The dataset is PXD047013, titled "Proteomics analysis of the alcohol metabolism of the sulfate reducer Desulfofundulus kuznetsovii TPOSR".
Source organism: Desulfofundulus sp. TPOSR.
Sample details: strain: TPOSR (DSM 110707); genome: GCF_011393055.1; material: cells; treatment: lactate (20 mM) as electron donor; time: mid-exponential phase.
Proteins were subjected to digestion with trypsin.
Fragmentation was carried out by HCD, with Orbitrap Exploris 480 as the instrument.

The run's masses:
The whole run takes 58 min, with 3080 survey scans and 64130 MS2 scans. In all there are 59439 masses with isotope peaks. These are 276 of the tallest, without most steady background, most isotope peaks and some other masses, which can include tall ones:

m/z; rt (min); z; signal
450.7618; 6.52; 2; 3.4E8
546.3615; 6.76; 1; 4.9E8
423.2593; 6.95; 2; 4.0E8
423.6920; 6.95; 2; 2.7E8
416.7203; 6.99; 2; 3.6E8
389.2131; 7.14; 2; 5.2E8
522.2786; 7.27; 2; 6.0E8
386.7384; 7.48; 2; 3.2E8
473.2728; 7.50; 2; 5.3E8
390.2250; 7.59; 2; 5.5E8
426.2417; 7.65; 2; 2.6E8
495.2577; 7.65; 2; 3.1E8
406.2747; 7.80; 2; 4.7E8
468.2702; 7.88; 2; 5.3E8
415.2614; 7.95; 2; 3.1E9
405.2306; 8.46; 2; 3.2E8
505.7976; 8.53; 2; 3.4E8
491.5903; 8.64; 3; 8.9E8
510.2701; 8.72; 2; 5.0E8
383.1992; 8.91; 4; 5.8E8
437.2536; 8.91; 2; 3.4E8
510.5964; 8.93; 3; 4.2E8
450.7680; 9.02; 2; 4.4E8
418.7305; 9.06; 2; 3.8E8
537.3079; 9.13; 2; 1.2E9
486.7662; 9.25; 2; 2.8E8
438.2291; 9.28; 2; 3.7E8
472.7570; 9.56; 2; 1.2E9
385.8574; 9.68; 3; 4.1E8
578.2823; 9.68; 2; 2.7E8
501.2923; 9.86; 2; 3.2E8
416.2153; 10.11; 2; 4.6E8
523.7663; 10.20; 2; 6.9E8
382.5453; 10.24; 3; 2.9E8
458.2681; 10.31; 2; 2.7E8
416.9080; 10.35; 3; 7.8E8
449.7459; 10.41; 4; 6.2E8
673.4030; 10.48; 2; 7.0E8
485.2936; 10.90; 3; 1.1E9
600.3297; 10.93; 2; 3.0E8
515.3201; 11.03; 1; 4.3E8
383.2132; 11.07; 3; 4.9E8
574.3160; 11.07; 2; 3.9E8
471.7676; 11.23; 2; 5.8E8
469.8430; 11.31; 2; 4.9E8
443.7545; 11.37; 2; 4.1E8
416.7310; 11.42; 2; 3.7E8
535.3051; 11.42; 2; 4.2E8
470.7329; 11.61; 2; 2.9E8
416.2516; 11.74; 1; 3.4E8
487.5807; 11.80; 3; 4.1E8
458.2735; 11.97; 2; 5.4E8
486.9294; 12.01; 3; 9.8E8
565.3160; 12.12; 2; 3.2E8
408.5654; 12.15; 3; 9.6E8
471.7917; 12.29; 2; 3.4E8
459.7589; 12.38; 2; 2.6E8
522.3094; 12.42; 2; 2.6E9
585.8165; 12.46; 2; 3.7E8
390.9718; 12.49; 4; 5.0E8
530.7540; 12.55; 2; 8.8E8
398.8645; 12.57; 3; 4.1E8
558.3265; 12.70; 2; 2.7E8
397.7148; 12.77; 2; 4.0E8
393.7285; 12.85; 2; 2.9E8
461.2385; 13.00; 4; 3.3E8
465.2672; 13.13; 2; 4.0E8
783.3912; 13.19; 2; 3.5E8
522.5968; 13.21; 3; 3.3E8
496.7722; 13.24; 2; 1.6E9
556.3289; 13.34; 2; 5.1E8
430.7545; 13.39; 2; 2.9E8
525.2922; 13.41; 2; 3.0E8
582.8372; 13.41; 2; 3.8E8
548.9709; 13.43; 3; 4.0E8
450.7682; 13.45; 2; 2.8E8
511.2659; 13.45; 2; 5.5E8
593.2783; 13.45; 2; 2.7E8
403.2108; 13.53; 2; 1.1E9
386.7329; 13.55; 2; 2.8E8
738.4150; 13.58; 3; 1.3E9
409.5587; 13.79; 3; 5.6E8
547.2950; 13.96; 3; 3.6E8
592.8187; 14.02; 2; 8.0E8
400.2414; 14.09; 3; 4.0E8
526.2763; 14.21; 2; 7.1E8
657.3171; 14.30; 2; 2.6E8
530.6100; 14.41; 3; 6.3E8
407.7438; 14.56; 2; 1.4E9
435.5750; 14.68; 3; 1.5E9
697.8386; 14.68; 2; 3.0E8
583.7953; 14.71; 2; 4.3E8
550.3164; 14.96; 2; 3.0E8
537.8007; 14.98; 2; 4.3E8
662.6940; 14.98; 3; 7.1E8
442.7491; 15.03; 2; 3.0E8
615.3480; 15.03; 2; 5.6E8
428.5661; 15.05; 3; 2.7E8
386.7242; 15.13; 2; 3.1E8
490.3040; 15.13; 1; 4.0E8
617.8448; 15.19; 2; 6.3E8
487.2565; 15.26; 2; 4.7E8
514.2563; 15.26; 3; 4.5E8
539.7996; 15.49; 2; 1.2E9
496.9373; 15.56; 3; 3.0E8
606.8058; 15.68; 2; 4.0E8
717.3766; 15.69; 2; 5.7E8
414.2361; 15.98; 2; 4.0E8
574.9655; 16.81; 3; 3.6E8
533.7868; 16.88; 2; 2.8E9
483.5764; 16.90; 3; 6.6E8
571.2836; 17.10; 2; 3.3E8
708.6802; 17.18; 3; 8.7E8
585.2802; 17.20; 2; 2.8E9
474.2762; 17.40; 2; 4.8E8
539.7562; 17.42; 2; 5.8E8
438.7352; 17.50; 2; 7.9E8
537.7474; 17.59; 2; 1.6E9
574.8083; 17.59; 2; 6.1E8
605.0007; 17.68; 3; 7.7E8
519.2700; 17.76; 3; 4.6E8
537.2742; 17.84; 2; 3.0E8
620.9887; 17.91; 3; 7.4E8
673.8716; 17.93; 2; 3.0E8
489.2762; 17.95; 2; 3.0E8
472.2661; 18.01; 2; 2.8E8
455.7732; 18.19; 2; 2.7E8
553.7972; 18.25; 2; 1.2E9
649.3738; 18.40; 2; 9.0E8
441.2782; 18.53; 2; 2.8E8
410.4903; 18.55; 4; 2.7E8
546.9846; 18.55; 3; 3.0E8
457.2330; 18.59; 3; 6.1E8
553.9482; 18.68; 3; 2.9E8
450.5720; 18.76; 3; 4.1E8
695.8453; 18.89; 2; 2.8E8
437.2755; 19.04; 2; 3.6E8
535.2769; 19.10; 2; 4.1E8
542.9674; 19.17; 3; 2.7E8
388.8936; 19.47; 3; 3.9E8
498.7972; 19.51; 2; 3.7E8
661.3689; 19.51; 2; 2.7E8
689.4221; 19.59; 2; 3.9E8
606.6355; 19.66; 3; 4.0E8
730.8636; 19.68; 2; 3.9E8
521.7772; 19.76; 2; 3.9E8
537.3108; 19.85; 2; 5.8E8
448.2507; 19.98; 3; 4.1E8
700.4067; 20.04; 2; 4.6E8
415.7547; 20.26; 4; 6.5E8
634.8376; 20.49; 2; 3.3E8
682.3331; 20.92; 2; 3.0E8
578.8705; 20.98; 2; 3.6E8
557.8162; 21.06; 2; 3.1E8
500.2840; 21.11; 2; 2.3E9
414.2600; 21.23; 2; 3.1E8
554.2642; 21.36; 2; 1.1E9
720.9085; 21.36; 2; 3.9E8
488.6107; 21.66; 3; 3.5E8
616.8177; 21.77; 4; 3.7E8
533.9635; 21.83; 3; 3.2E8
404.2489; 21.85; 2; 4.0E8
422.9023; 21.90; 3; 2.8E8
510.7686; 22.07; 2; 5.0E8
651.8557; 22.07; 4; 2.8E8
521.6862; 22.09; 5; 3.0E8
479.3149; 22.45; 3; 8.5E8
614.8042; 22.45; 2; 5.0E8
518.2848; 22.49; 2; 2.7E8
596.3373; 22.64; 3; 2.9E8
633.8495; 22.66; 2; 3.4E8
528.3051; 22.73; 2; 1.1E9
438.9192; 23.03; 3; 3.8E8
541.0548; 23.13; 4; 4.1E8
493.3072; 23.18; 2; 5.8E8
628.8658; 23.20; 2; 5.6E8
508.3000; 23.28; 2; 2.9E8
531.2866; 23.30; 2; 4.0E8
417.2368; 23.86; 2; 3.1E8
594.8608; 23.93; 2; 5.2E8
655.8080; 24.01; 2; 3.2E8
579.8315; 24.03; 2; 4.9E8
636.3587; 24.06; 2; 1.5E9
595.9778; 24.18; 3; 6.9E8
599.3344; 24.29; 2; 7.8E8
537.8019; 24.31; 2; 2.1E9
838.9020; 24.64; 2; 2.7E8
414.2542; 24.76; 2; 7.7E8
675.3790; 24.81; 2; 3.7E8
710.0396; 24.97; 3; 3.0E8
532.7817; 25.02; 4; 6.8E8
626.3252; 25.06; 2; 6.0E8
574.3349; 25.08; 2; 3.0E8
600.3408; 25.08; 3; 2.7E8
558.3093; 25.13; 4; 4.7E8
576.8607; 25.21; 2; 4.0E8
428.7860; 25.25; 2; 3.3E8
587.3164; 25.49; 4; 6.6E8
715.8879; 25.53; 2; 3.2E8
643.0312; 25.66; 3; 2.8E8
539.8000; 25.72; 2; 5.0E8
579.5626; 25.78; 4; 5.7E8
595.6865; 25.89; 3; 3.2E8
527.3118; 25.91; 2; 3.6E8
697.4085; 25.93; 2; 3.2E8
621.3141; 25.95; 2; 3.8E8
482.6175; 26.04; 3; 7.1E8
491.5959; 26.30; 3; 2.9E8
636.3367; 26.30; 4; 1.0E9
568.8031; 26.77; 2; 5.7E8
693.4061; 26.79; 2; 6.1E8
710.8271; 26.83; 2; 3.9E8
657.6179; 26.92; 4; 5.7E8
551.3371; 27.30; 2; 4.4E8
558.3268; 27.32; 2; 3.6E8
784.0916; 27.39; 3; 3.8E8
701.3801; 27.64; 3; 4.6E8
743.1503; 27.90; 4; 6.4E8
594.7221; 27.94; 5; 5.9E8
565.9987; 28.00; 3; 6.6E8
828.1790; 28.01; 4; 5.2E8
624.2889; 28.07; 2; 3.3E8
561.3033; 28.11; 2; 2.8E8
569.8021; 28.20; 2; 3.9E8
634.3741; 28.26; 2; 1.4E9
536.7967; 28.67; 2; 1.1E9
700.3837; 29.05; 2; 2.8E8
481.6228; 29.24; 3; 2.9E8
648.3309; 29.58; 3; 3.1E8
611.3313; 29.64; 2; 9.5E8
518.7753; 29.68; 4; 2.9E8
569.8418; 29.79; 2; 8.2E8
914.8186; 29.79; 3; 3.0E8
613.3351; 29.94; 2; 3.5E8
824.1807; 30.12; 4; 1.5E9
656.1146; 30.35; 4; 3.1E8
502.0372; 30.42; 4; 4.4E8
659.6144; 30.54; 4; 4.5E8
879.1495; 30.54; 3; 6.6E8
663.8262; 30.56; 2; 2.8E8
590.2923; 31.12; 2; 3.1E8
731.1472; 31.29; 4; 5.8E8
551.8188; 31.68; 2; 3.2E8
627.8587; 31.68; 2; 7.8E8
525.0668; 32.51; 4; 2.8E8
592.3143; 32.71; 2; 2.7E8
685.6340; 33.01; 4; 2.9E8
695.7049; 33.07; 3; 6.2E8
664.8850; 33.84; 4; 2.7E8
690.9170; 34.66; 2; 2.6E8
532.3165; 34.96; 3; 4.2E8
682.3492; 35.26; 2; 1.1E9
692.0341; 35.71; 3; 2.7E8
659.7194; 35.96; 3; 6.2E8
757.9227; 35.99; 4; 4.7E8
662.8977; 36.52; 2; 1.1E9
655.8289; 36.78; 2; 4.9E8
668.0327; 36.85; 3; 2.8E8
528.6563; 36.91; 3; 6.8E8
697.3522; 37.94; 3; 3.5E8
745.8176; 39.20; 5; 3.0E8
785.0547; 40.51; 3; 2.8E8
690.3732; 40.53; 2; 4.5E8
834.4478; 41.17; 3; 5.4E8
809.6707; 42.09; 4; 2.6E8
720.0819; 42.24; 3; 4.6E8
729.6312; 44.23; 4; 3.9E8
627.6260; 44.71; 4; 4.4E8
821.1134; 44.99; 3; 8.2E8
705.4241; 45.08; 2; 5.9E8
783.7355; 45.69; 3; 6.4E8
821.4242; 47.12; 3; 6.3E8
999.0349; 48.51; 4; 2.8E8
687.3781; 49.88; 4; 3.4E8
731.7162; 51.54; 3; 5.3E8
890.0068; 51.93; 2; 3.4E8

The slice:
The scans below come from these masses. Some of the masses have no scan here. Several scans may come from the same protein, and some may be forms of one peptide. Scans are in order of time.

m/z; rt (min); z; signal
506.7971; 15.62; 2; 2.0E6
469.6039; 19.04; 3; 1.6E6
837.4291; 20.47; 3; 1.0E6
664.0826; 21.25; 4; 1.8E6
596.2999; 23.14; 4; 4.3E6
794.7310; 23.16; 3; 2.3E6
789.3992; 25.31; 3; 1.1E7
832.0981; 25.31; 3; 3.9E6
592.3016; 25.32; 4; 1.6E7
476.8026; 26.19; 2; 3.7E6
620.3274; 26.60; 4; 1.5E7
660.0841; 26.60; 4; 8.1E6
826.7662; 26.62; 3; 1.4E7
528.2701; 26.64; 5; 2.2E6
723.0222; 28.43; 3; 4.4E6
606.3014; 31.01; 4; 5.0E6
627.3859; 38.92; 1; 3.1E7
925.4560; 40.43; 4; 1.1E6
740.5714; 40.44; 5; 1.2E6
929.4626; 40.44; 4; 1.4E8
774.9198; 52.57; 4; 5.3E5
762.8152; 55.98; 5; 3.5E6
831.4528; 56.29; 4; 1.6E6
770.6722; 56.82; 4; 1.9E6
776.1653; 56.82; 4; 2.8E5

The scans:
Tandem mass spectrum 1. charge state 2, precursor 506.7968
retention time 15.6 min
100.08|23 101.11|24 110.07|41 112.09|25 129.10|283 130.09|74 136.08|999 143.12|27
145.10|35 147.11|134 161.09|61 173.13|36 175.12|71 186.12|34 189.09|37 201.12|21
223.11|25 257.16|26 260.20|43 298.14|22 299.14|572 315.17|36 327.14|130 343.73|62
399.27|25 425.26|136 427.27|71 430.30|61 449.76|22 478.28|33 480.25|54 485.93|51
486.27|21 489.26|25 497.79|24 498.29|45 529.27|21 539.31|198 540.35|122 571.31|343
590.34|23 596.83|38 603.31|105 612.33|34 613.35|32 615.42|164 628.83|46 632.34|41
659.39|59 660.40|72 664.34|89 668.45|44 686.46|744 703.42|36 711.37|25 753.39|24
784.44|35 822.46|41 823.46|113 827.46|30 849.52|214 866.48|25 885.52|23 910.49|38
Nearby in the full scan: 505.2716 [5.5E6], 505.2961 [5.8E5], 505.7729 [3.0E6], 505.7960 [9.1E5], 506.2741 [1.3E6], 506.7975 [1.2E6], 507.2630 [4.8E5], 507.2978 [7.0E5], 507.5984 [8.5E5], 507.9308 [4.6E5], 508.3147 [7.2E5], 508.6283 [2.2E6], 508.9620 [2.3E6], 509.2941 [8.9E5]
Top hit: YYAGKGLLK 99%
Peak annotations:
- 101.11: imm. K
- 129.10: y1-H2O
- 130.09: y1-NH3
- 136.08: imm. Y
- 147.11: y1
- 186.12: int(GK)
- 257.16: int(AGK)
- 260.20: y2
- 299.14: a2
- 327.14: b2
- 343.73: y7++
- 425.26: y8++
- 430.30: y4
- 497.79: p-H2O++
- 615.42: y6
- 686.46: y7
- 753.39: b7
- 849.52: y8
- 866.48: b8

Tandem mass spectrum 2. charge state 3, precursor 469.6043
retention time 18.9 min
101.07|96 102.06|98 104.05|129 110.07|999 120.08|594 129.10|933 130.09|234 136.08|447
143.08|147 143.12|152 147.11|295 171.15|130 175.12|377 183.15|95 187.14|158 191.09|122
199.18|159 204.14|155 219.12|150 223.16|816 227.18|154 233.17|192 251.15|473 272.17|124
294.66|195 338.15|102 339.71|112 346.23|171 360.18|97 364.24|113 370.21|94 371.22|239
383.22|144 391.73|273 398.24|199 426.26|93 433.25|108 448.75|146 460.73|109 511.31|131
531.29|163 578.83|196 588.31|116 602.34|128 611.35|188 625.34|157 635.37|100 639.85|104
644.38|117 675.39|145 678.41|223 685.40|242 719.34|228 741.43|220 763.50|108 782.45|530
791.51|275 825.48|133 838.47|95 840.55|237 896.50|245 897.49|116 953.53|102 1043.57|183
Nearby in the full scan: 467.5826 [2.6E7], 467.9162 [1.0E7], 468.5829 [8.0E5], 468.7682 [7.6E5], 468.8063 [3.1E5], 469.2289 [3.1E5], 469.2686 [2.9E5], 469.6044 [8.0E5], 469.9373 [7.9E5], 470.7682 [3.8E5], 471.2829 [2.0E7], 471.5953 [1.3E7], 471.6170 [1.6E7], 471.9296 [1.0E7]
Top hit: HILFNPPRVEGK 99%
Peak annotations:
- 102.06: imm. E
- 110.07: imm. H
- 120.08: imm. F
- 129.10: y1-H2O
- 130.09: y1-NH3
- 147.11: y1
- 199.18: int(IL-CO)
- 204.14: y2
- 223.16: a2
- 227.18: int(IL)
- 251.15: b2
- 346.23: b3-H2O
- 364.24: b3
- 383.22: y7-NH3++
- 391.73: y7++
- 448.75: y8++
- 511.31: b4
- 578.83: y10++
- 602.34: b10++
- 625.34: b5
- 635.37: y11++
- 685.40: y6
- 782.45: y7
- 896.50: y8
- 1043.57: y9

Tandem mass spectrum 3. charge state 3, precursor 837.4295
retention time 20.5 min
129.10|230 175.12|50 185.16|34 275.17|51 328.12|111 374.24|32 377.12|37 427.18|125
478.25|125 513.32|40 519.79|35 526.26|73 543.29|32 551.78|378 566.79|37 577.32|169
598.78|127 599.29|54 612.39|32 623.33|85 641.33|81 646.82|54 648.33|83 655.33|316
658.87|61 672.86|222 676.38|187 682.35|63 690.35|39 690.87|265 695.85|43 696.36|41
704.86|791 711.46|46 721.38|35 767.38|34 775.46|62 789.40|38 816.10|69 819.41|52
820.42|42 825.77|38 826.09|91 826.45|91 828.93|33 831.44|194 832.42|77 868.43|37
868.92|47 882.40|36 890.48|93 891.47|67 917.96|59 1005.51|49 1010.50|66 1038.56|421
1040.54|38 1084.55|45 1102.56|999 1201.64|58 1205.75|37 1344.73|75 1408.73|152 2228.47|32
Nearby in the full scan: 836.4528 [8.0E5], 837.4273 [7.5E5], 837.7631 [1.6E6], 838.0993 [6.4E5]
Top hit: KAKEYM(+15.99)DKGELVPDDVVVGM(+15.99)VR 99%
Peak annotations:
- 175.12: y1
- 328.12: int(PDD)
- 427.18: int(VPDD)
- 478.25: y4
- 526.26: int(PDDVV)
- 551.78: y10++
- 577.32: y5
- 598.78: b10++
- 612.39: y6-CH4SO
- 646.82: b11-NH3++
- 655.33: b11++
- 676.38: y6
- 695.85: b12-H2O++
- 704.86: b12++
- 711.46: y7-CH4SO
- 767.38: b6
- 775.46: y7
- 816.10: p-CH4SO+++
- 831.44: p-H2O+++
- 868.43: b15++
- 882.40: b7
- 890.48: y8
- 917.96: b16++
- 1005.51: y9
- 1010.50: b8
- 1038.56: y10-CH4SO
- 1084.55: y10-H2O
- 1102.56: y10
- 1201.64: y11
- 1408.73: b12

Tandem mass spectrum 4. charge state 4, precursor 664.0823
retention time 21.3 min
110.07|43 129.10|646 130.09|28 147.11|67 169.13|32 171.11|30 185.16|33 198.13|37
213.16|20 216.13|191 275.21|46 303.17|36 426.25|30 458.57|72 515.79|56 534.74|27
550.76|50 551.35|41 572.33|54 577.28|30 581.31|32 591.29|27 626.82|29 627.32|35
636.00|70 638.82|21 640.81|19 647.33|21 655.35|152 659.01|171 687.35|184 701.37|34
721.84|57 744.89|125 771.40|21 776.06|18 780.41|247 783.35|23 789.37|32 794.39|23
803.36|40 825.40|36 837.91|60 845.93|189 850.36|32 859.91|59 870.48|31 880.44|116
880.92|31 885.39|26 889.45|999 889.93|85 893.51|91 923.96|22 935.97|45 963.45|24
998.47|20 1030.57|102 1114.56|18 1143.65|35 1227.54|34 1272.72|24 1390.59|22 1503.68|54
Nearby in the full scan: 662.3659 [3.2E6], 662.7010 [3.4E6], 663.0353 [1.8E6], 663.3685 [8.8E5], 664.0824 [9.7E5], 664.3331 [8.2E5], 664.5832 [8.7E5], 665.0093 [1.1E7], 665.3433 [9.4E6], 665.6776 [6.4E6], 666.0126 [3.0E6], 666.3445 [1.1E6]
Top hit: AKEYM(+15.99)DKGELVPDDVVVGM(+15.99)VRDR 60%
Peak annotations:
- 458.57: y12+++
- 534.74: b9++
- 581.31: y10++
- 591.29: b10++
- 638.82: y11++
- 640.81: b11++
- 655.35: y12-CH4SO++
- 687.35: y12++

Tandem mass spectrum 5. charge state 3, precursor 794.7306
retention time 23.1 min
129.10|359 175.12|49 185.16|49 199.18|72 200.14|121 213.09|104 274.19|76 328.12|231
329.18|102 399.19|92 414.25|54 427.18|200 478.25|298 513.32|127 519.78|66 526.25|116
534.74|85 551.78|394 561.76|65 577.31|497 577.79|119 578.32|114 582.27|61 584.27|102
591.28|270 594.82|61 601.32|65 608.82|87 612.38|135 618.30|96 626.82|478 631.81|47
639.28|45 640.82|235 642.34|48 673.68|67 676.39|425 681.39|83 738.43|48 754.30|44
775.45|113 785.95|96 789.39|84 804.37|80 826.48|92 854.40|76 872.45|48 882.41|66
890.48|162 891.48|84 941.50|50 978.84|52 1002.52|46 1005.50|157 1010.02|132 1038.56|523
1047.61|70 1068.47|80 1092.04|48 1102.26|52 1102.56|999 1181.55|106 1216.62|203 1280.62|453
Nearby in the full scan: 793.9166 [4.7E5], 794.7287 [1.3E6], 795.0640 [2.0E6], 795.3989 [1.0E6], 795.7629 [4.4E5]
Compared with scan 3, this peptide measures about 128.10 Da lighter. Recurring here: that scan's y4, y5, y6, y7, y8, y9, y10 and y10++. Shifted by that mass, divided by the ion's charge: that scan's b6 to 639.28 (b5 here), b7 to 754.30 (b6 here), b8 to 882.41 (b7 here), b10++ to 534.74 (b9++ here), b11++ to 591.28 (b10++ here).
Top hit: AKEYM(+15.99)DKGELVPDDVVVGM(+15.99)VR 99%
Peak annotations:
- 175.12: y1
- 200.14: b2
- 213.09: int(PD)
- 274.19: y2
- 328.12: int(PDD)
- 329.18: b3
- 414.25: y4-CH4SO
- 427.18: int(VPDD)
- 478.25: y4
- 519.78: y10-CH4SO++
- 526.25: int(PDDVV)
- 534.74: b9++
- 551.78: y10++
- 577.31: y5
- 582.27: b10-H2O++
- 591.28: b10++
- 601.32: y11++
- 612.38: y6-CH4SO
- 631.81: b11-H2O++
- 639.28: b5
- 640.82: b11++
- 676.39: y6
- 754.30: b6
- 775.45: y7
- 804.37: b14++
- 826.48: y8-CH4SO
- 872.45: y16++
- 882.41: b7
- 890.48: y8
- 1005.50: y9
- 1038.56: y10-CH4SO
- 1068.47: b9
- 1092.04: y19++
- 1102.56: y10
- 1181.55: b10
- 1216.62: b11-CH4SO
- 1280.62: b11

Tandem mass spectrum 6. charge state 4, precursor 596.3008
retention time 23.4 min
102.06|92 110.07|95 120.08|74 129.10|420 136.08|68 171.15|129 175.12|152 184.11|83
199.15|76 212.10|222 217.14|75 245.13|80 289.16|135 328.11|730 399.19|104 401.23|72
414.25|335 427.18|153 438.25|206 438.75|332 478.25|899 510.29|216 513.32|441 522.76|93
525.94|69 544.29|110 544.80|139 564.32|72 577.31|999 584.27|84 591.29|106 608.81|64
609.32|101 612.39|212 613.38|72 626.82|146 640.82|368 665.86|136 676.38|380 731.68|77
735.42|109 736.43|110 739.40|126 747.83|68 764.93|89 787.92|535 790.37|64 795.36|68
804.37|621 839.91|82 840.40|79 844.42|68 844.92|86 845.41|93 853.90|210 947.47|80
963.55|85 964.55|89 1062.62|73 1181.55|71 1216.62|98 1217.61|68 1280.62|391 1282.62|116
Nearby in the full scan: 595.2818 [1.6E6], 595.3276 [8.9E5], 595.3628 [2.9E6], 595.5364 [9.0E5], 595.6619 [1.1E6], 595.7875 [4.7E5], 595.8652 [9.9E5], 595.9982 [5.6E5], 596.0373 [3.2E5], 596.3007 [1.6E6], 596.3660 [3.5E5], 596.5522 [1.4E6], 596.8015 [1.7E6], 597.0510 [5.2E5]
The same neutral mass as scan 5, in a different charge state and at about the same time. The peaks in common include that scan's b10++, b11, b11++, b14++, y1, y4, y5 and y6.
Top hit: AKEYM(+15.99)DKGELVPDDVVVGM(+15.99)VR 90%
Peak annotations:
- 102.06: imm. E
- 136.08: imm. Y
- 175.12: y1
- 289.16: y5++
- 328.11: int(PDD)
- 414.25: y4-CH4SO
- 427.18: int(VPDD)
- 478.25: y4
- 513.32: y5-CH4SO
- 577.31: y5
- 591.29: b10++
- 612.39: y6-CH4SO
- 640.82: b11++
- 676.38: y6
- 795.36: b14-H2O++
- 804.37: b14++
- 853.90: b15++
- 1181.55: b10
- 1216.62: b11-CH4SO
- 1280.62: b11

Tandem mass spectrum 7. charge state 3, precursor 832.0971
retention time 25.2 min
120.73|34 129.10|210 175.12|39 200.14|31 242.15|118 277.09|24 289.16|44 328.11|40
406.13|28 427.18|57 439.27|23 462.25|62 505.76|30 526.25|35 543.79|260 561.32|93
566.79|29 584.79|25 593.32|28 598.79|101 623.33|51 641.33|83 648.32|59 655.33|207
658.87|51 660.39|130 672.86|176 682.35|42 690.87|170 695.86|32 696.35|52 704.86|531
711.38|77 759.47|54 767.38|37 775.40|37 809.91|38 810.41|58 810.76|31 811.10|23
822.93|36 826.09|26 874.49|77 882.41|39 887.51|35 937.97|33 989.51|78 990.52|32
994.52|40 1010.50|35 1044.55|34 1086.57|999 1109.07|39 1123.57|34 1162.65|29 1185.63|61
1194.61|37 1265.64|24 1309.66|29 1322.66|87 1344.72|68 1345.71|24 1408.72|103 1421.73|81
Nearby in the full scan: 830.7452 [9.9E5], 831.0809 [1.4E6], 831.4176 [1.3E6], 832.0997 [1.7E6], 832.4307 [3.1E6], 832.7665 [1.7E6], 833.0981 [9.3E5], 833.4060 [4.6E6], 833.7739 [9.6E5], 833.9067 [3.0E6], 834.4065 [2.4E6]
Against scan 3, the neutral mass is about 16.00 Da lighter. Shared peaks include that scan's b6, b7, b8, b10++, b11++, b12, b12++ and y1. Shifted by that mass: that scan's y4 to 462.25, y5 to 561.32, y6 to 660.39, y7 to 759.47, y8 to 874.49.
Top hit: KAKEYM(+15.99)DKGELVPDDVVVGMVR 99%
Peak annotations:
- 175.12: y1
- 200.14: b2
- 328.11: int(PDD)
- 427.18: int(VPDD)
- 439.27: b4-H2O
- 462.25: y4
- 505.76: b8++
- 526.25: int(PDDVV)
- 543.79: y10++
- 561.32: y5
- 593.32: y11++
- 598.79: b10++
- 655.33: b11++
- 660.39: y6
- 695.86: b12-H2O++
- 696.35: b12-NH3++
- 704.86: b12++
- 759.47: y7
- 767.38: b6
- 826.09: p-H2O+++
- 874.49: y8
- 882.41: b7
- 937.97: y17++
- 989.51: y9
- 1010.50: b8
- 1086.57: y10
- 1185.63: y11
- 1309.66: b11
- 1344.72: b12-CH4SO
- 1408.72: b12

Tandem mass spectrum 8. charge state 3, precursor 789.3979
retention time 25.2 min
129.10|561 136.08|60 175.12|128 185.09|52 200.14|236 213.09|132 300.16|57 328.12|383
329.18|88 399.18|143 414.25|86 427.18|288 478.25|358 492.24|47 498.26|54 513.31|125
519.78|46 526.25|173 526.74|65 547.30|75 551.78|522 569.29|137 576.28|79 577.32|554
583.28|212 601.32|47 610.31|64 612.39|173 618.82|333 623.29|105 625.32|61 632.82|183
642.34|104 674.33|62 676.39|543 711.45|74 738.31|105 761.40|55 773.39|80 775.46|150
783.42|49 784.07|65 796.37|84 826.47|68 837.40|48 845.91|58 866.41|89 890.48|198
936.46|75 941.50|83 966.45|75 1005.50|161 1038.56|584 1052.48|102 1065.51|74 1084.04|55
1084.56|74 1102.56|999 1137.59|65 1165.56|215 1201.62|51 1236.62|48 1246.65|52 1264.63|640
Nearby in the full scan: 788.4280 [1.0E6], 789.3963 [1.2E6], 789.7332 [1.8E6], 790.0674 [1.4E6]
Relative to scan 5, this peptide measures about 16.00 Da lighter. Recurring here: scan 5's y5, y6, y7, y8, y9, y10, y10++ and y11++. Moved by the same mass, divided by the ion's charge: scan 5's b5 to 623.29, b6 to 738.31, b7 to 866.41, b9 to 1052.48, b9++ to 526.74.
Top hit: AKEYMDKGELVPDDVVVGM(+15.99)VR 99%
Peak annotations:
- 136.08: imm. Y
- 175.12: y1
- 185.09: int(PD-CO)
- 200.14: b2
- 213.09: int(PD)
- 300.16: int(GEL)
- 328.12: int(PDD)
- 329.18: b3
- 414.25: y4-CH4SO
- 427.18: int(VPDD)
- 478.25: y4
- 492.24: b4
- 513.31: y5-CH4SO
- 519.78: y10-CH4SO++
- 526.25: int(PDDVV)
- 526.74: b9++
- 551.78: y10++
- 577.32: y5
- 583.28: b10++
- 601.32: y11++
- 612.39: y6-CH4SO
- 623.29: b5
- 625.32: int(PDDVVV)
- 632.82: b11++
- 676.39: y6
- 711.45: y7-CH4SO
- 738.31: b6
- 775.46: y7
- 796.37: b14++
- 837.40: b15-NH3++
- 845.91: b15++
- 866.41: b7
- 890.48: y8
- 936.46: b17-NH3++
- 941.50: y9-CH4SO
- 1005.50: y9
- 1038.56: y10-CH4SO
- 1052.48: b9
- 1084.04: y19++
- 1084.56: y10-H2O
- 1102.56: y10
- 1165.56: b10
- 1201.62: y11
- 1264.63: b11

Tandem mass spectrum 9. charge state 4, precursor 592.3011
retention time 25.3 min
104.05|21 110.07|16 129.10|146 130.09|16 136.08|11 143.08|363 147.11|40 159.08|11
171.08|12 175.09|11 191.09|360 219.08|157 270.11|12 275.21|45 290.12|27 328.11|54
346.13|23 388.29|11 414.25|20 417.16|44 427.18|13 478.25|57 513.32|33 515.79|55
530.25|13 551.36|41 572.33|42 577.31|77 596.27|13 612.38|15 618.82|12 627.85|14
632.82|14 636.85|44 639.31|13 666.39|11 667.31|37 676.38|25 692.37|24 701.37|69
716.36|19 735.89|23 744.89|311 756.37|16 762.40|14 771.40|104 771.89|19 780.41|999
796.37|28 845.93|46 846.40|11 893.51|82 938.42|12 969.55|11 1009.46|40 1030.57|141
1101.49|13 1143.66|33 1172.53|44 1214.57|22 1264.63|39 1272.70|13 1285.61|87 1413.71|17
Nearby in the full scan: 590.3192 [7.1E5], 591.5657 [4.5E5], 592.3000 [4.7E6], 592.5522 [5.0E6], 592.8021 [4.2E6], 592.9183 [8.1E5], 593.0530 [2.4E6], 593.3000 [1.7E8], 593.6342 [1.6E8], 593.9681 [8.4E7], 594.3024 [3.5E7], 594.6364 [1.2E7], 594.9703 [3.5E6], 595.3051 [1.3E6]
Same neutral mass as scan 8, in a different charge state and at about the same time. The peaks in common include that scan's b11, b11++, b14++, y4, y5 and y6.
Top hit: AKEYMDKGELVPDDVVVGM(+15.99)VR 90%
Peak annotations:
- 104.05: imm. M
- 136.08: imm. Y
- 414.25: y4-CH4SO
- 478.25: y4
- 513.32: y5-CH4SO
- 577.31: y5
- 612.38: y6-CH4SO
- 632.82: b11++
- 676.38: y6
- 796.37: b14++
- 1264.63: b11

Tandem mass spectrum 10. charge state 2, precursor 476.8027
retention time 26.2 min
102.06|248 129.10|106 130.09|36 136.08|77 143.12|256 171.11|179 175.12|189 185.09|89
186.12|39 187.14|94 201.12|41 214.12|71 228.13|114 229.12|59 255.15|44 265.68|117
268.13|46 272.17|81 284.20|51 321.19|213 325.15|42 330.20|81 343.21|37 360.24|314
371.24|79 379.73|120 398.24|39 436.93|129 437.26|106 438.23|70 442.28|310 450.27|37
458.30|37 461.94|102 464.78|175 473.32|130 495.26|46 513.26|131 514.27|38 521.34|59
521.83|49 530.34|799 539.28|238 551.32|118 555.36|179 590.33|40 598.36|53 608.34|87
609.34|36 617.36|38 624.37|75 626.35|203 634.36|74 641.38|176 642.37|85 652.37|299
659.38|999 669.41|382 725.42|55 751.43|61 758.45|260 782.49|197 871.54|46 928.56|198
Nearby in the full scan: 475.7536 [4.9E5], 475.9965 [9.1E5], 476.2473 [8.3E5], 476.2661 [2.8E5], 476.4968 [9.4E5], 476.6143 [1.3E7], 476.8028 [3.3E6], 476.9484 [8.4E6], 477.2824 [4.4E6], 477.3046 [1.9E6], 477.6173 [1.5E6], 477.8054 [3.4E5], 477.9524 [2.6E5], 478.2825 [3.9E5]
Top hit: AVINIAVPR 99%
Peak annotations:
- 143.12: a2
- 171.11: b2
- 175.12: y1
- 255.15: y2-NH3
- 272.17: y2
- 284.20: b3
- 371.24: y3
- 398.24: b4
- 442.28: y4
- 555.36: y5
- 669.41: y6
- 782.49: y7

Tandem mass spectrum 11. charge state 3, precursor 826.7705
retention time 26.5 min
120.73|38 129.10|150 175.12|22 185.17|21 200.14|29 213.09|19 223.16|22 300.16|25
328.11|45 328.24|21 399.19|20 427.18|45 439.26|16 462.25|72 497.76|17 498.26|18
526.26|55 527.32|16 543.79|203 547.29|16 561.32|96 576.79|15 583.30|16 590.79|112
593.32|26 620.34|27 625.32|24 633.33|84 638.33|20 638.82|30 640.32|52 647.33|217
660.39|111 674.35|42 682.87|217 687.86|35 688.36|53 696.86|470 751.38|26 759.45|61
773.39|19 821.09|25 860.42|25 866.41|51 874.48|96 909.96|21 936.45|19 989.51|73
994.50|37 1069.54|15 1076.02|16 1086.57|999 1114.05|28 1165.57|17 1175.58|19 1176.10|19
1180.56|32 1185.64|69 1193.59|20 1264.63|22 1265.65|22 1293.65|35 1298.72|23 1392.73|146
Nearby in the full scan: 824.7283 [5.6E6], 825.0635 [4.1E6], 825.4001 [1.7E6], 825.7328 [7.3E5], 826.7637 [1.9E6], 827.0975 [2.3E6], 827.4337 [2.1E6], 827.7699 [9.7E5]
Relative to scan 7, the neutral mass is about 15.98 Da lighter. The peaks in common include that scan's y6, y7, y8, y9, y10, y10++, y11 and y11++. Shifted by that mass, divided by the ion's charge: scan 7's b7 to 866.41, b8 to 994.50, b8++ to 497.76, b10++ to 590.79, b11++ to 647.33.
Top hit: KAKEYMDKGELVPDDVVVGMVR 99%
Peak annotations:
- 175.12: y1
- 200.14: b2
- 213.09: int(PD)
- 300.16: int(GEL)
- 328.11: int(PDD)
- 328.24: b3
- 427.18: int(VPDD)
- 439.26: b4-H2O
- 462.25: y4
- 497.76: b8++
- 498.26: b8++ iso1
- 543.79: y10++
- 561.32: y5
- 590.79: b10++
- 593.32: y11++
- 620.34: b5
- 625.32: int(PDDVVV)
- 638.33: b11-H2O++
- 638.82: b11-NH3++
- 647.33: b11++
- 660.39: y6
- 687.86: b12-H2O++
- 688.36: b12-NH3++
- 696.86: b12++
- 751.38: b6
- 759.45: y7
- 821.09: p-NH3+++
- 860.42: b15++
- 866.41: b7
- 874.48: y8
- 909.96: b16++
- 989.51: y9
- 994.50: b8
- 1069.54: y10-NH3
- 1076.02: y19++
- 1086.57: y10
- 1180.56: b10
- 1185.64: y11
- 1293.65: b11
- 1298.72: y12
- 1392.73: b12

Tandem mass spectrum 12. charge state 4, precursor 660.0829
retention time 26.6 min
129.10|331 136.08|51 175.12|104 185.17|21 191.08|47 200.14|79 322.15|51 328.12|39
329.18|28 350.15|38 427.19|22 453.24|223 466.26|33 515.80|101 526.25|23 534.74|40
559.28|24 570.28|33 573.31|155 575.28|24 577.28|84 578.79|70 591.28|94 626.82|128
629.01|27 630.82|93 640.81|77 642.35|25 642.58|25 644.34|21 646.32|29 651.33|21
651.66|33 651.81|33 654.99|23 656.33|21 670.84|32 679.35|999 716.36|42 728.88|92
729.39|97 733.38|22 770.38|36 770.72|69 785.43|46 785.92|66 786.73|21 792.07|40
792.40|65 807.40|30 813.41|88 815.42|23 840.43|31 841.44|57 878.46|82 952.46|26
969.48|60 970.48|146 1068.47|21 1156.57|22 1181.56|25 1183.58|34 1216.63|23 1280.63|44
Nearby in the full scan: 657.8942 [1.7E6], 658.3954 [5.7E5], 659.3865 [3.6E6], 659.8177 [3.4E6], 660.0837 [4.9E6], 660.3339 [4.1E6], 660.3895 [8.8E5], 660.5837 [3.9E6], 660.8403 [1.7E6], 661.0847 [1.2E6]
Compared with scan 6, the neutral mass is about 255.13 Da heavier. Recurring here: that scan's b10, b10++, b11, b11++ and y1. Moved by the same mass: scan 6's y4 to 733.38 (y6 here).
Top hit: AKEYM(+15.99)DKGELVPDDVVVGMVRDR 99%
Peak annotations:
- 136.08: imm. Y
- 175.12: y1
- 200.14: b2
- 328.12: int(PDD)
- 329.18: b3
- 427.19: int(VPDD)
- 453.24: y12+++
- 466.26: y8++
- 515.80: y9++
- 534.74: b9++
- 573.31: y10++
- 591.28: b10++
- 630.82: y11++
- 640.81: b11++
- 670.84: y12-NH3++
- 679.35: y12++
- 716.36: y6-NH3
- 728.88: y13++
- 729.39: y13++ iso1
- 733.38: y6
- 770.38: y20+++
- 770.72: y20+++ iso1
- 785.43: y14++
- 813.41: y21+++
- 815.42: y7-NH3
- 841.44: y15-NH3++
- 878.46: y16++
- 1068.47: b9
- 1181.56: b10
- 1216.63: b11-CH4SO
- 1280.63: b11

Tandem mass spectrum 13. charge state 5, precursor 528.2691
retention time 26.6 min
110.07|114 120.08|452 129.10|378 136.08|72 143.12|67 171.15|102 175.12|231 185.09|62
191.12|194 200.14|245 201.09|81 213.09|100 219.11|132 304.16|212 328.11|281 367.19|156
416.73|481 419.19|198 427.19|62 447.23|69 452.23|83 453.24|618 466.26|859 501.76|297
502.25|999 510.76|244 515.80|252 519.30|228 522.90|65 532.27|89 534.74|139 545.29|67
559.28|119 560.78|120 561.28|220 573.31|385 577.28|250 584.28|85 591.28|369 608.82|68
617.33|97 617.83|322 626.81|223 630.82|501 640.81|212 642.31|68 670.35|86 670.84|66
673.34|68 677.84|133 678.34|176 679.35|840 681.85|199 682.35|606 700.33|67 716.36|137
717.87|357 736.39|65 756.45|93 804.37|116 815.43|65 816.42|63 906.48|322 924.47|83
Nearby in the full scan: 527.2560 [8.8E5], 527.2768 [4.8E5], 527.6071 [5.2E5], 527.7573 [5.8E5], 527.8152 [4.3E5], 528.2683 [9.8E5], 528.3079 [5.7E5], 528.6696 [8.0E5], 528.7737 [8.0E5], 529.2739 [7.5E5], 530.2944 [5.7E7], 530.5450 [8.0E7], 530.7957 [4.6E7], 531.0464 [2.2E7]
Same neutral mass as scan 12, at another charge and at about the same time. Recurring here: that scan's b11++, y1, y8++, y9++, y10++, y11++, y12++ and y12+++.
Top hit: AKEYM(+15.99)DKGELVPDDVVVGMVRDR 99%
Peak annotations:
- 136.08: imm. Y
- 175.12: y1
- 185.09: int(PD-CO)
- 200.14: b2
- 213.09: int(PD)
- 328.11: int(PDD)
- 367.19: y6++
- 416.73: y7++
- 427.19: int(VPDD)
- 453.24: y12+++
- 466.26: y8++
- 502.25: int(MVRD)
- 515.80: y9++
- 534.74: b9++
- 573.31: y10++
- 591.28: b10++
- 630.82: y11++
- 640.81: b11++
- 670.35: y12-H2O++
- 670.84: y12-NH3++
- 679.35: y12++
- 716.36: y6-NH3
- 804.37: b14++
- 815.43: y7-NH3

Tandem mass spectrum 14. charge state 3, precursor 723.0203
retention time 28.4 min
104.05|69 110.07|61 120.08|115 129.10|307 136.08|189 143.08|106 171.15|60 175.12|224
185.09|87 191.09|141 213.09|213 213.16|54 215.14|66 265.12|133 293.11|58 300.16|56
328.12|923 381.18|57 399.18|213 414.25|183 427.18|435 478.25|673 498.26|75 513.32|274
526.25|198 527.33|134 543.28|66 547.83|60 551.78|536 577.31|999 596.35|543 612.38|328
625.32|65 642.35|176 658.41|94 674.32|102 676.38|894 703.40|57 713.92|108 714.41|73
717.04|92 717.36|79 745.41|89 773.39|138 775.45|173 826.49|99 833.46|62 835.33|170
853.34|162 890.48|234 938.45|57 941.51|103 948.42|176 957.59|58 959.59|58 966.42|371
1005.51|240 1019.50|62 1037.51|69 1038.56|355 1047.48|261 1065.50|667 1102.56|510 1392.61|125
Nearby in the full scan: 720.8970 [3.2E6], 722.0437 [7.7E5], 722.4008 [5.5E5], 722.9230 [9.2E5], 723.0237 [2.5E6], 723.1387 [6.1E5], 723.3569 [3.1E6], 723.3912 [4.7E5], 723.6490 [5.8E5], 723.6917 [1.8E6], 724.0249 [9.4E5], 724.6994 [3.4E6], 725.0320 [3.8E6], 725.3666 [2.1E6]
Compared with scan 8, this peptide measures about 199.13 Da lighter. The peaks in common include scan 8's y4, y5, y6, y7, y8, y9, y10 and y10++. Moved by the same mass: that scan's b4 to 293.11 (b2 here), b9 to 853.34 (b7 here), b10 to 966.42 (b8 here), b11 to 1065.50 (b9 here).
Top hit: EYMDKGELVPDDVVVGM(+15.99)VR 99%
Peak annotations:
- 104.05: imm. M
- 136.08: imm. Y
- 175.12: y1
- 185.09: int(PD-CO)
- 213.09: int(PD)
- 213.16: int(LV)
- 265.12: a2
- 293.11: b2
- 300.16: int(GEL)
- 328.12: int(PDD)
- 414.25: y4-CH4SO
- 427.18: int(VPDD)
- 478.25: y4
- 513.32: y5-CH4SO
- 526.25: int(PDDVV)
- 551.78: y10++
- 577.31: y5
- 612.38: y6-CH4SO
- 625.32: int(PDDVVV)
- 676.38: y6
- 775.45: y7
- 826.49: y8-CH4SO
- 835.33: b7-H2O
- 853.34: b7
- 890.48: y8
- 941.51: y9-CH4SO
- 948.42: b8-H2O
- 966.42: b8
- 1005.51: y9
- 1038.56: y10-CH4SO
- 1047.48: b9-H2O
- 1065.50: b9
- 1102.56: y10
- 1392.61: b12

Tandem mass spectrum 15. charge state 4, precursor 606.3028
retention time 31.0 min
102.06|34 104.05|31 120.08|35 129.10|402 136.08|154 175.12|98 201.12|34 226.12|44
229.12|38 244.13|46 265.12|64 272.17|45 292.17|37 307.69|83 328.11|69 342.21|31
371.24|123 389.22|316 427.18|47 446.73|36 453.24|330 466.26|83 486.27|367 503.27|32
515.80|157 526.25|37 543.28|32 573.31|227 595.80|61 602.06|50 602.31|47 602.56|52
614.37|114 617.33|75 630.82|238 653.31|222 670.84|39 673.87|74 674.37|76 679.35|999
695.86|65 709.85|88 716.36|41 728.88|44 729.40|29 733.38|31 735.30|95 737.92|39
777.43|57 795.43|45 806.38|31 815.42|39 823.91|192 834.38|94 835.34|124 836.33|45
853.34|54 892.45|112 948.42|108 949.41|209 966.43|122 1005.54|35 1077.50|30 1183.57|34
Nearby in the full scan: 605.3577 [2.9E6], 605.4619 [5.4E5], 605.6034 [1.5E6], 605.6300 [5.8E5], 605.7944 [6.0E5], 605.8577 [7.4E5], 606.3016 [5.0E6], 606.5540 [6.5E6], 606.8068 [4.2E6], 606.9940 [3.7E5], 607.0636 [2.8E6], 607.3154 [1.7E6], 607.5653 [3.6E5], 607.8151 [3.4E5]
Compared with scan 12, this peptide measures about 215.12 Da lighter. Shared peaks include scan 12's y6, y8++, y9++, y10++, y11++, y12++, y12+++ and y13++. Moved by the same mass: scan 12's b9 to 853.34 (b7 here), b10 to 966.43 (b8 here).
Top hit: EYMDKGELVPDDVVVGMVRDR 99%
Peak annotations:
- 102.06: a1
- 104.05: imm. M
- 136.08: imm. Y
- 175.12: y1
- 244.13: int(DK)
- 265.12: a2
- 328.11: int(PDD)
- 342.21: int(ELV)
- 427.18: int(VPDD)
- 453.24: y12+++
- 466.26: y8++
- 515.80: y9++
- 526.25: int(PDDVV)
- 573.31: y10++
- 630.82: y11++
- 670.84: y12-NH3++
- 679.35: y12++
- 716.36: y6-NH3
- 728.88: y13++
- 733.38: y6
- 815.42: y7-NH3
- 835.34: b7-H2O
- 853.34: b7
- 948.42: b8-H2O
- 949.41: b8-NH3
- 966.43: b8

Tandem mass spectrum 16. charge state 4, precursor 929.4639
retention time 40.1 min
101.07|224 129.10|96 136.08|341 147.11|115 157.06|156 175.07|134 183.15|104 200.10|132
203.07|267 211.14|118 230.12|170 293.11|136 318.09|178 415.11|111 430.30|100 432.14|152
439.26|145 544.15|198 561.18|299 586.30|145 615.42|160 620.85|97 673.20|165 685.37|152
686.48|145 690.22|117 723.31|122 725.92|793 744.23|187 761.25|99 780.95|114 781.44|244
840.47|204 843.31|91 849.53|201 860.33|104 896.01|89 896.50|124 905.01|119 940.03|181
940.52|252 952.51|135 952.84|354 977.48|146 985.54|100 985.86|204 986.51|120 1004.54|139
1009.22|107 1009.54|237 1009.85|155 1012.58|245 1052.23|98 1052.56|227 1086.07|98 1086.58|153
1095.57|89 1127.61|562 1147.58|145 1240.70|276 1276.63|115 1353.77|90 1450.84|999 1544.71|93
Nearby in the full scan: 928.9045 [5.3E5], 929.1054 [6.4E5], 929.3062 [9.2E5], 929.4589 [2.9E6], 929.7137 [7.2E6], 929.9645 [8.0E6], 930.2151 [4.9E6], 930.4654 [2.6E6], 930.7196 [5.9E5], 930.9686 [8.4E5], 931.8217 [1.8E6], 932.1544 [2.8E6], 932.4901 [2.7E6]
Top hit: none found

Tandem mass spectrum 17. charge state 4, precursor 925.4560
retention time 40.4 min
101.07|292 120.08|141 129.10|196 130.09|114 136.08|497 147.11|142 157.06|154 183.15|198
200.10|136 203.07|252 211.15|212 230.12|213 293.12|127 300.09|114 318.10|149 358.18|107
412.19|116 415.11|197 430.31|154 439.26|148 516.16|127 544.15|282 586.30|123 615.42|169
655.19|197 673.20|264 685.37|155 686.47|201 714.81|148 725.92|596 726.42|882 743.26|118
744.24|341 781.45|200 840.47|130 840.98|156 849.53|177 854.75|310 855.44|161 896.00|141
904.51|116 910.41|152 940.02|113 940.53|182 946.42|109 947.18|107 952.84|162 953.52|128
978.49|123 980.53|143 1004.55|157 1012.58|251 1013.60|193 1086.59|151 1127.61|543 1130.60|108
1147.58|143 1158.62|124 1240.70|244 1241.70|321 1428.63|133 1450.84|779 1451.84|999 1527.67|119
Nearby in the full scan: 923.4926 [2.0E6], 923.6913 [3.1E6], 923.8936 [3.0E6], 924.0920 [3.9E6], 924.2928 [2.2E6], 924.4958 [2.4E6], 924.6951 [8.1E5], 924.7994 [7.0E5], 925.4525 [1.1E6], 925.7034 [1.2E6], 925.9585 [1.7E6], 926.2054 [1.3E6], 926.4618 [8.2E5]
Relative to scan 1, this peptide measures about 2686.22 Da heavier. Recurring here: scan 1's y1, y4, y6, y7 and y8.
Top hit: SDDNEEAVANRLDVYEAQTQPLIDYYAGKGLLK 90%
Peak annotations:
- 101.07: imm. Q
- 129.10: y1-H2O
- 130.09: y1-NH3
- 136.08: imm. Y
- 147.11: y1
- 183.15: int(PL-CO)
- 200.10: int(AQ)
- 203.07: b2
- 211.15: int(PL)
- 230.12: int(QT)
- 293.12: int(YE)
- 300.09: b3-H2O
- 318.10: b3
- 415.11: b4-NH3
- 430.31: y4
- 439.26: int(PLID)
- 544.15: b5-NH3
- 615.42: y6
- 673.20: b6-NH3
- 686.47: y7
- 725.92: y13++
- 726.42: y13++ iso1
- 743.26: b7-H2O
- 744.24: b7-NH3
- 781.45: y14-NH3++
- 840.47: y15++
- 840.98: y15++ iso1
- 849.53: y8
- 896.00: y16-NH3++
- 904.51: y16++
- 940.02: y17++
- 940.53: y17++ iso1
- 946.42: b17++
- 947.18: y25+++
- 1004.55: y18++
- 1012.58: y9
- 1127.61: y10
- 1240.70: y11
- 1241.70: y11 iso1
- 1450.84: y13
- 1451.84: y13 iso1

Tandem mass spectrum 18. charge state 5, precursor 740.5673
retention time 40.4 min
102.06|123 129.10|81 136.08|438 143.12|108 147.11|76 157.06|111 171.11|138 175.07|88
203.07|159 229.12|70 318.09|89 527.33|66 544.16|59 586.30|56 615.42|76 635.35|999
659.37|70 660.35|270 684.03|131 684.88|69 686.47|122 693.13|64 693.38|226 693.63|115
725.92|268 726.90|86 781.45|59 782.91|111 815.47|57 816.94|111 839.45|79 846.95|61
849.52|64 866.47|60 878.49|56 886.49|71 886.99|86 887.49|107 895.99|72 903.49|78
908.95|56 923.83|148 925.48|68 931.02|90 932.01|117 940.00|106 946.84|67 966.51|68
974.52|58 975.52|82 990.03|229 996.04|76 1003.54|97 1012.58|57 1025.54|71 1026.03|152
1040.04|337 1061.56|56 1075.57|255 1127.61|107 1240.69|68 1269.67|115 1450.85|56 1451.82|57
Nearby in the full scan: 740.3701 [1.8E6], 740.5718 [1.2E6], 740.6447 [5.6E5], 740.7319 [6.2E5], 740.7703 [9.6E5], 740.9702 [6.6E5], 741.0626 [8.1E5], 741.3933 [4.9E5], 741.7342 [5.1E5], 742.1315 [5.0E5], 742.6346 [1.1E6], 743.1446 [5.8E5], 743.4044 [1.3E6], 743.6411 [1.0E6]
The same neutral mass as scan 17, in a different charge state and at about the same time. The peaks in common include scan 17's y7, y8, y9, y10, y11, y13, y13++ and y17++.
Top hit: SDDNEEAVANRLDVYEAQTQPLIDYYAGKGLLK 90%
Peak annotations:
- 102.06: imm. E
- 129.10: y1-H2O
- 136.08: imm. Y
- 147.11: y1
- 175.07: a2
- 203.07: b2
- 318.09: b3
- 544.16: b5-NH3
- 615.42: y6
- 686.47: y7
- 725.92: y13++
- 781.45: y14-NH3++
- 849.52: y8
- 895.99: y16-NH3++
- 931.02: y17-H2O++
- 940.00: y17++
- 996.04: y18-NH3++
- 1012.58: y9
- 1127.61: y10
- 1240.69: y11
- 1450.85: y13

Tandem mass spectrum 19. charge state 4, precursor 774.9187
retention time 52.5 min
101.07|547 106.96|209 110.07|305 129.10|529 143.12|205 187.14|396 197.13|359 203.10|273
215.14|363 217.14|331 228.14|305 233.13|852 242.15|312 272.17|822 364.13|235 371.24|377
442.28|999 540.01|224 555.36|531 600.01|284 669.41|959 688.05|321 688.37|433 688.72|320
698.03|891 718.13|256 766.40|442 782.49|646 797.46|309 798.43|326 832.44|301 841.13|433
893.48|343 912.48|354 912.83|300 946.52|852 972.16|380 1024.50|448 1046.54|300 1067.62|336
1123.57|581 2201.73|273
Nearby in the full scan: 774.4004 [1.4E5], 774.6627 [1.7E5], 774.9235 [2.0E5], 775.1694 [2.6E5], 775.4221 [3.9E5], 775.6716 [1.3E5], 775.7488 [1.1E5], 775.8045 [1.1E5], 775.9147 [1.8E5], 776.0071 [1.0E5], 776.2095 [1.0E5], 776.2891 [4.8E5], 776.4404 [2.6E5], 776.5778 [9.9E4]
Top hit: TLAQAQALDDTLQTM(+15.99)GIQLDAVINIAVPR with an M+1 precursor 85%
Peak annotations:
- 101.07: imm. Q
- 187.14: a2
- 197.13: b2-H2O
- 215.14: b2
- 272.17: y2
- 371.24: y3
- 442.28: y4
- 555.36: y5
- 669.41: y6
- 782.49: y7
- 797.46: b8
- 912.48: b9
- 1067.62: y10

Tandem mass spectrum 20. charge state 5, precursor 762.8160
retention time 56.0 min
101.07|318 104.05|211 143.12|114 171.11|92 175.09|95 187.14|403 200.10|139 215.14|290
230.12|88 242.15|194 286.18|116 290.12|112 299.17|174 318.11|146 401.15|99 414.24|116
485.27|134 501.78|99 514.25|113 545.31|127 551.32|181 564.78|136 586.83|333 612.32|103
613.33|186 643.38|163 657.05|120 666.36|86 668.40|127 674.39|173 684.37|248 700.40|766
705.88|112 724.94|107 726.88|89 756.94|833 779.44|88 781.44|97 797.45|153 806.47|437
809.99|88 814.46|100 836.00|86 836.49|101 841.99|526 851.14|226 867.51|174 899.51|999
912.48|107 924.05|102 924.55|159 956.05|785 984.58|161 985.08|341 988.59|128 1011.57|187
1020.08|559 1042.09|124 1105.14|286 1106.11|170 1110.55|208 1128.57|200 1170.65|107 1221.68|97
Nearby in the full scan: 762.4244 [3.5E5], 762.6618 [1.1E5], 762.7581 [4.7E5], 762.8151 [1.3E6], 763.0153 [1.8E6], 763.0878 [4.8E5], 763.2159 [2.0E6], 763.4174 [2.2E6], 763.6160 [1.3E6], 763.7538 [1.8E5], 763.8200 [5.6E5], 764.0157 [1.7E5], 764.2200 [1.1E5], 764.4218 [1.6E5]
Top hit: TLAQAQALDDTLQTMGIQLDAVINIAVPRDKLM(+15.99)AR 99%
Peak annotations:
- 101.07: imm. Q
- 104.05: imm. M
- 143.12: int(GI-CO)
- 171.11: int(GI)
- 187.14: a2
- 200.10: int(AQ)
- 215.14: b2
- 230.12: int(QT)
- 242.15: int(LQ)
- 286.18: b3
- 290.12: int(TMG)
- 299.17: int(GIQ)
- 414.24: b4
- 485.27: b5
- 501.78: y8++
- 551.32: y9++
- 586.83: y10++
- 613.33: b6
- 643.38: y11++
- 666.36: b7-H2O
- 668.40: y12-CH4SO++
- 684.37: b7
- 700.40: y12++
- 724.94: y13-CH4SO++
- 756.94: y13++
- 779.44: b8-H2O
- 797.45: b8
- 806.47: y14++
- 809.99: y15-CH4SO++
- 814.46: y22+++
- 841.99: y15++
- 867.51: y16-CH4SO++
- 899.51: y16++
- 912.48: b9
- 924.05: y17-CH4SO++
- 924.55: y17-CH4SO++ iso1
- 956.05: y17++
- 1011.57: y18-NH3++
- 1020.08: y18++
- 1105.14: y20++
- 1110.55: b11-H2O
- 1128.57: b11
- 1170.65: y21++

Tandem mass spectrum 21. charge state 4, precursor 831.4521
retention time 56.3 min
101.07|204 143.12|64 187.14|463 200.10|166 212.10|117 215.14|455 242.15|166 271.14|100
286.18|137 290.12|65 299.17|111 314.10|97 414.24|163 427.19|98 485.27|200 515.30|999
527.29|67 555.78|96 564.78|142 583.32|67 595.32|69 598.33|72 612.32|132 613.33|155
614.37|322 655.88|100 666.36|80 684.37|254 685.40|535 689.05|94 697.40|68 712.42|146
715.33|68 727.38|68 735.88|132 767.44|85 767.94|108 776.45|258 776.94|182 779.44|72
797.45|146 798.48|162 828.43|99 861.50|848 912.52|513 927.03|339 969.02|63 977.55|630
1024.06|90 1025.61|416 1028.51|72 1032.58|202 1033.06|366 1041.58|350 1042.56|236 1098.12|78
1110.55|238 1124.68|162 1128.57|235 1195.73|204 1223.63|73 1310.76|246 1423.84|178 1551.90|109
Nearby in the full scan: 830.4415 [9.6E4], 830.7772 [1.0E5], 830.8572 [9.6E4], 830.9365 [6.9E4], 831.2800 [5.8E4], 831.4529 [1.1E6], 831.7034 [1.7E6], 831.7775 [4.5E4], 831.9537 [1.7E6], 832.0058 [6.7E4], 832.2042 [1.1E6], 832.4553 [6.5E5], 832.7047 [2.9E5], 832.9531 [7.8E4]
Compared with scan 20, the neutral mass is about 487.26 Da lighter. The peaks in common include scan 20's b2, b3, b4, b5, b6, b7, b8 and b11. Moved by the same mass, divided by the ion's charge: scan 20's y16++ to 655.88 (y12++ here), y17++ to 712.42 (y13++ here), y18++ to 776.45 (y14++ here), y20++ to 861.50 (y16++ here), y21++ to 927.03 (y17++ here).
Top hit: TLAQAQALDDTLQTMGIQLDAVINIAVPRDK 99%
Peak annotations:
- 101.07: imm. Q
- 187.14: a2
- 200.10: int(AQ)
- 215.14: b2
- 242.15: int(LQ)
- 271.14: int(AQA)
- 286.18: b3
- 290.12: int(TMG)
- 299.17: y5-NH3++
- 414.24: b4
- 485.27: b5
- 515.30: y4
- 595.32: b6-H2O
- 613.33: b6
- 614.37: y5
- 655.88: y12++
- 666.36: b7-H2O
- 684.37: b7
- 685.40: y6
- 712.42: y13++
- 767.44: y14-H2O++
- 767.94: y14-NH3++
- 776.45: y14++
- 779.44: b8-H2O
- 797.45: b8
- 798.48: y7
- 861.50: y16++
- 912.52: y8
- 927.03: y17++
- 969.02: y18-NH3++
- 977.55: y18++
- 1025.61: y9
- 1032.58: y19-H2O++
- 1033.06: y19-NH3++
- 1041.58: y19++
- 1098.12: y20++
- 1110.55: b11-H2O
- 1124.68: y10
- 1128.57: b11
- 1195.73: y11
- 1223.63: b12-H2O
- 1310.76: y12
- 1423.84: y13
- 1551.90: y14

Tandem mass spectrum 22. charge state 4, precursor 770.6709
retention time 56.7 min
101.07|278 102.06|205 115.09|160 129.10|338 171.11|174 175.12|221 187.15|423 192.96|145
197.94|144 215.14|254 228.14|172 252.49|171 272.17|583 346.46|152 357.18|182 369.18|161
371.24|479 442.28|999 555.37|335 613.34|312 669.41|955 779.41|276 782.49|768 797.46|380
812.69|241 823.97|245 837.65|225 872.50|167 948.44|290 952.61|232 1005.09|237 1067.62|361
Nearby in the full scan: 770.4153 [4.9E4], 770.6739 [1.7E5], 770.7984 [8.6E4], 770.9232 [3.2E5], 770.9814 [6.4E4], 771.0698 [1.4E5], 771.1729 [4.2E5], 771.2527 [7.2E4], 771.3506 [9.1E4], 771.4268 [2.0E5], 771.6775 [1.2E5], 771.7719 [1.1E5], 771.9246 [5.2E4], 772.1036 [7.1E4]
Compared with scan 21, this peptide measures about 243.12 Da lighter. Shared peaks include that scan's b2, b6 and b8. Shifted by that mass: that scan's y4 to 272.17 (y2 here), y5 to 371.24 (y3 here), y6 to 442.28 (y4 here), y7 to 555.37 (y5 here), y8 to 669.41 (y6 here).
Top hit: TLAQAQALDDTLQTMGIQLDAVINIAVPR 90%
Peak annotations:
- 101.07: imm. Q
- 171.11: int(GI)
- 175.12: y1
- 187.15: a2
- 215.14: b2
- 228.14: int(IN)
- 272.17: y2
- 357.18: int(QLD)
- 371.24: y3
- 442.28: y4
- 555.37: y5
- 613.34: b6
- 669.41: y6
- 782.49: y7
- 797.46: b8
- 952.61: y9
- 1067.62: y10

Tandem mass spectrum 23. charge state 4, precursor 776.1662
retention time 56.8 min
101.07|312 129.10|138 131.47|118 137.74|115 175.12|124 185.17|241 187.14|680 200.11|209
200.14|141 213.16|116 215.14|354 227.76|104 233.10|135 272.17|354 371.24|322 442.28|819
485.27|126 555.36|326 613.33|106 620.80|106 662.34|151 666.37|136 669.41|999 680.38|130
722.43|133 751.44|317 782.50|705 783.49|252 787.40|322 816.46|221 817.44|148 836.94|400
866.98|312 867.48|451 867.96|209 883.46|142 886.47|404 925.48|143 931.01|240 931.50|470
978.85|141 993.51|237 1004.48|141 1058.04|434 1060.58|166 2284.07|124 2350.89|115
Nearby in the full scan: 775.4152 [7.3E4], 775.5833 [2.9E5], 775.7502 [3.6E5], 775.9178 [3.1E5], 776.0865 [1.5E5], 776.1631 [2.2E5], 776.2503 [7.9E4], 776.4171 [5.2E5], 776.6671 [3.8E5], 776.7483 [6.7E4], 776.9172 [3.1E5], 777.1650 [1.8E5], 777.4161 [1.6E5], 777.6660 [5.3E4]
Compared with scan 22, this peptide measures about 21.98 Da heavier. Recurring here: scan 22's b6, y1, y2, y3, y4, y5, y6 and y7.
Top hit: TLAQAQALDDTLQTMGIQLDAVINIAVPR, carrying a sodium ion in place of a proton (+21.982 Da) at an undetermined site 90%
Peak annotations:
- 101.07: imm. Q
- 175.12: y1
- 185.17: int(VI-CO)
- 187.14: a2
- 200.11: int(AQ)
- 213.16: int(VI)
- 215.14: b2
- 233.10: int(TM)
- 272.17: y2
- 371.24: y3
- 442.28: y4
- 485.27: b5
- 555.36: y5
- 613.33: b6
- 666.37: b7-H2O
- 669.41: y6
- 722.43: y13++
- 782.50: y7
- 816.46: y15++
- 866.98: y16++
- 867.48: y16++ iso1
- 931.01: y17++
- 931.50: y17++ iso1

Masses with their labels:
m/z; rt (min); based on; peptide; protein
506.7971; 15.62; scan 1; YYAGKGLLK; adk
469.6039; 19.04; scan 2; HILFNPPRVEGK; adk
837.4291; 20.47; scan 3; KAKEYM(+15.99)DKGELVPDDVVVGM(+15.99)VR; adk
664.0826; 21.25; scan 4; AKEYM(+15.99)DKGELVPDDVVVGM(+15.99)VRDR (uncertain); adk, if the peptide is right
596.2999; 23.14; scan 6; AKEYM(+15.99)DKGELVPDDVVVGM(+15.99)VR; adk
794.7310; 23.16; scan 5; AKEYM(+15.99)DKGELVPDDVVVGM(+15.99)VR; adk
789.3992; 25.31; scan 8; AKEYMDKGELVPDDVVVGM(+15.99)VR; adk
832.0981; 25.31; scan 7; KAKEYM(+15.99)DKGELVPDDVVVGMVR; adk
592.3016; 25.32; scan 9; AKEYMDKGELVPDDVVVGM(+15.99)VR; adk
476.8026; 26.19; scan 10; AVINIAVPR; adk
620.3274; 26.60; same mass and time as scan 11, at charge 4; KAKEYMDKGELVPDDVVVGMVR; adk
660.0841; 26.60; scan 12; AKEYM(+15.99)DKGELVPDDVVVGMVRDR; adk
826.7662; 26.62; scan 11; KAKEYMDKGELVPDDVVVGMVR; adk
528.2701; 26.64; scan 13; AKEYM(+15.99)DKGELVPDDVVVGMVRDR; adk
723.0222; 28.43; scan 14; EYMDKGELVPDDVVVGM(+15.99)VR; adk
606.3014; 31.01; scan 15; EYMDKGELVPDDVVVGMVRDR; adk
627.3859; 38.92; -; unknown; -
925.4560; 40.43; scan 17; SDDNEEAVANRLDVYEAQTQPLIDYYAGKGLLK; adk
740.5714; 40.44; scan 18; SDDNEEAVANRLDVYEAQTQPLIDYYAGKGLLK; adk
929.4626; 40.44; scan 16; unknown; -
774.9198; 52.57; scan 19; TLAQAQALDDTLQTM(+15.99)GIQLDAVINIAVPR with an M+1 precursor; adk
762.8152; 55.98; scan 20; TLAQAQALDDTLQTMGIQLDAVINIAVPRDKLM(+15.99)AR; adk
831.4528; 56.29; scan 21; TLAQAQALDDTLQTMGIQLDAVINIAVPRDK; adk
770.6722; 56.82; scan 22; TLAQAQALDDTLQTMGIQLDAVINIAVPR; adk
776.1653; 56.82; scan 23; TLAQAQALDDTLQTMGIQLDAVINIAVPR + a sodium ion in place of a proton (+21.982 Da) (site open); adk

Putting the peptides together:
- Scans 1, 2, 3, 5, 6, 7, 8, 9, 10, 11, 12, 13, 14, 15, 17, 18, 19, 20, 21, 22 and 23: 12 peptides of Adenylate kinase (adk, A0A1M6DJV5, Desulfofundulus thermosubterraneus). These scans cover residues 48-71, 89-123, 138-149 and 161-193 of its 213 residues. Scan 4 may belong here too.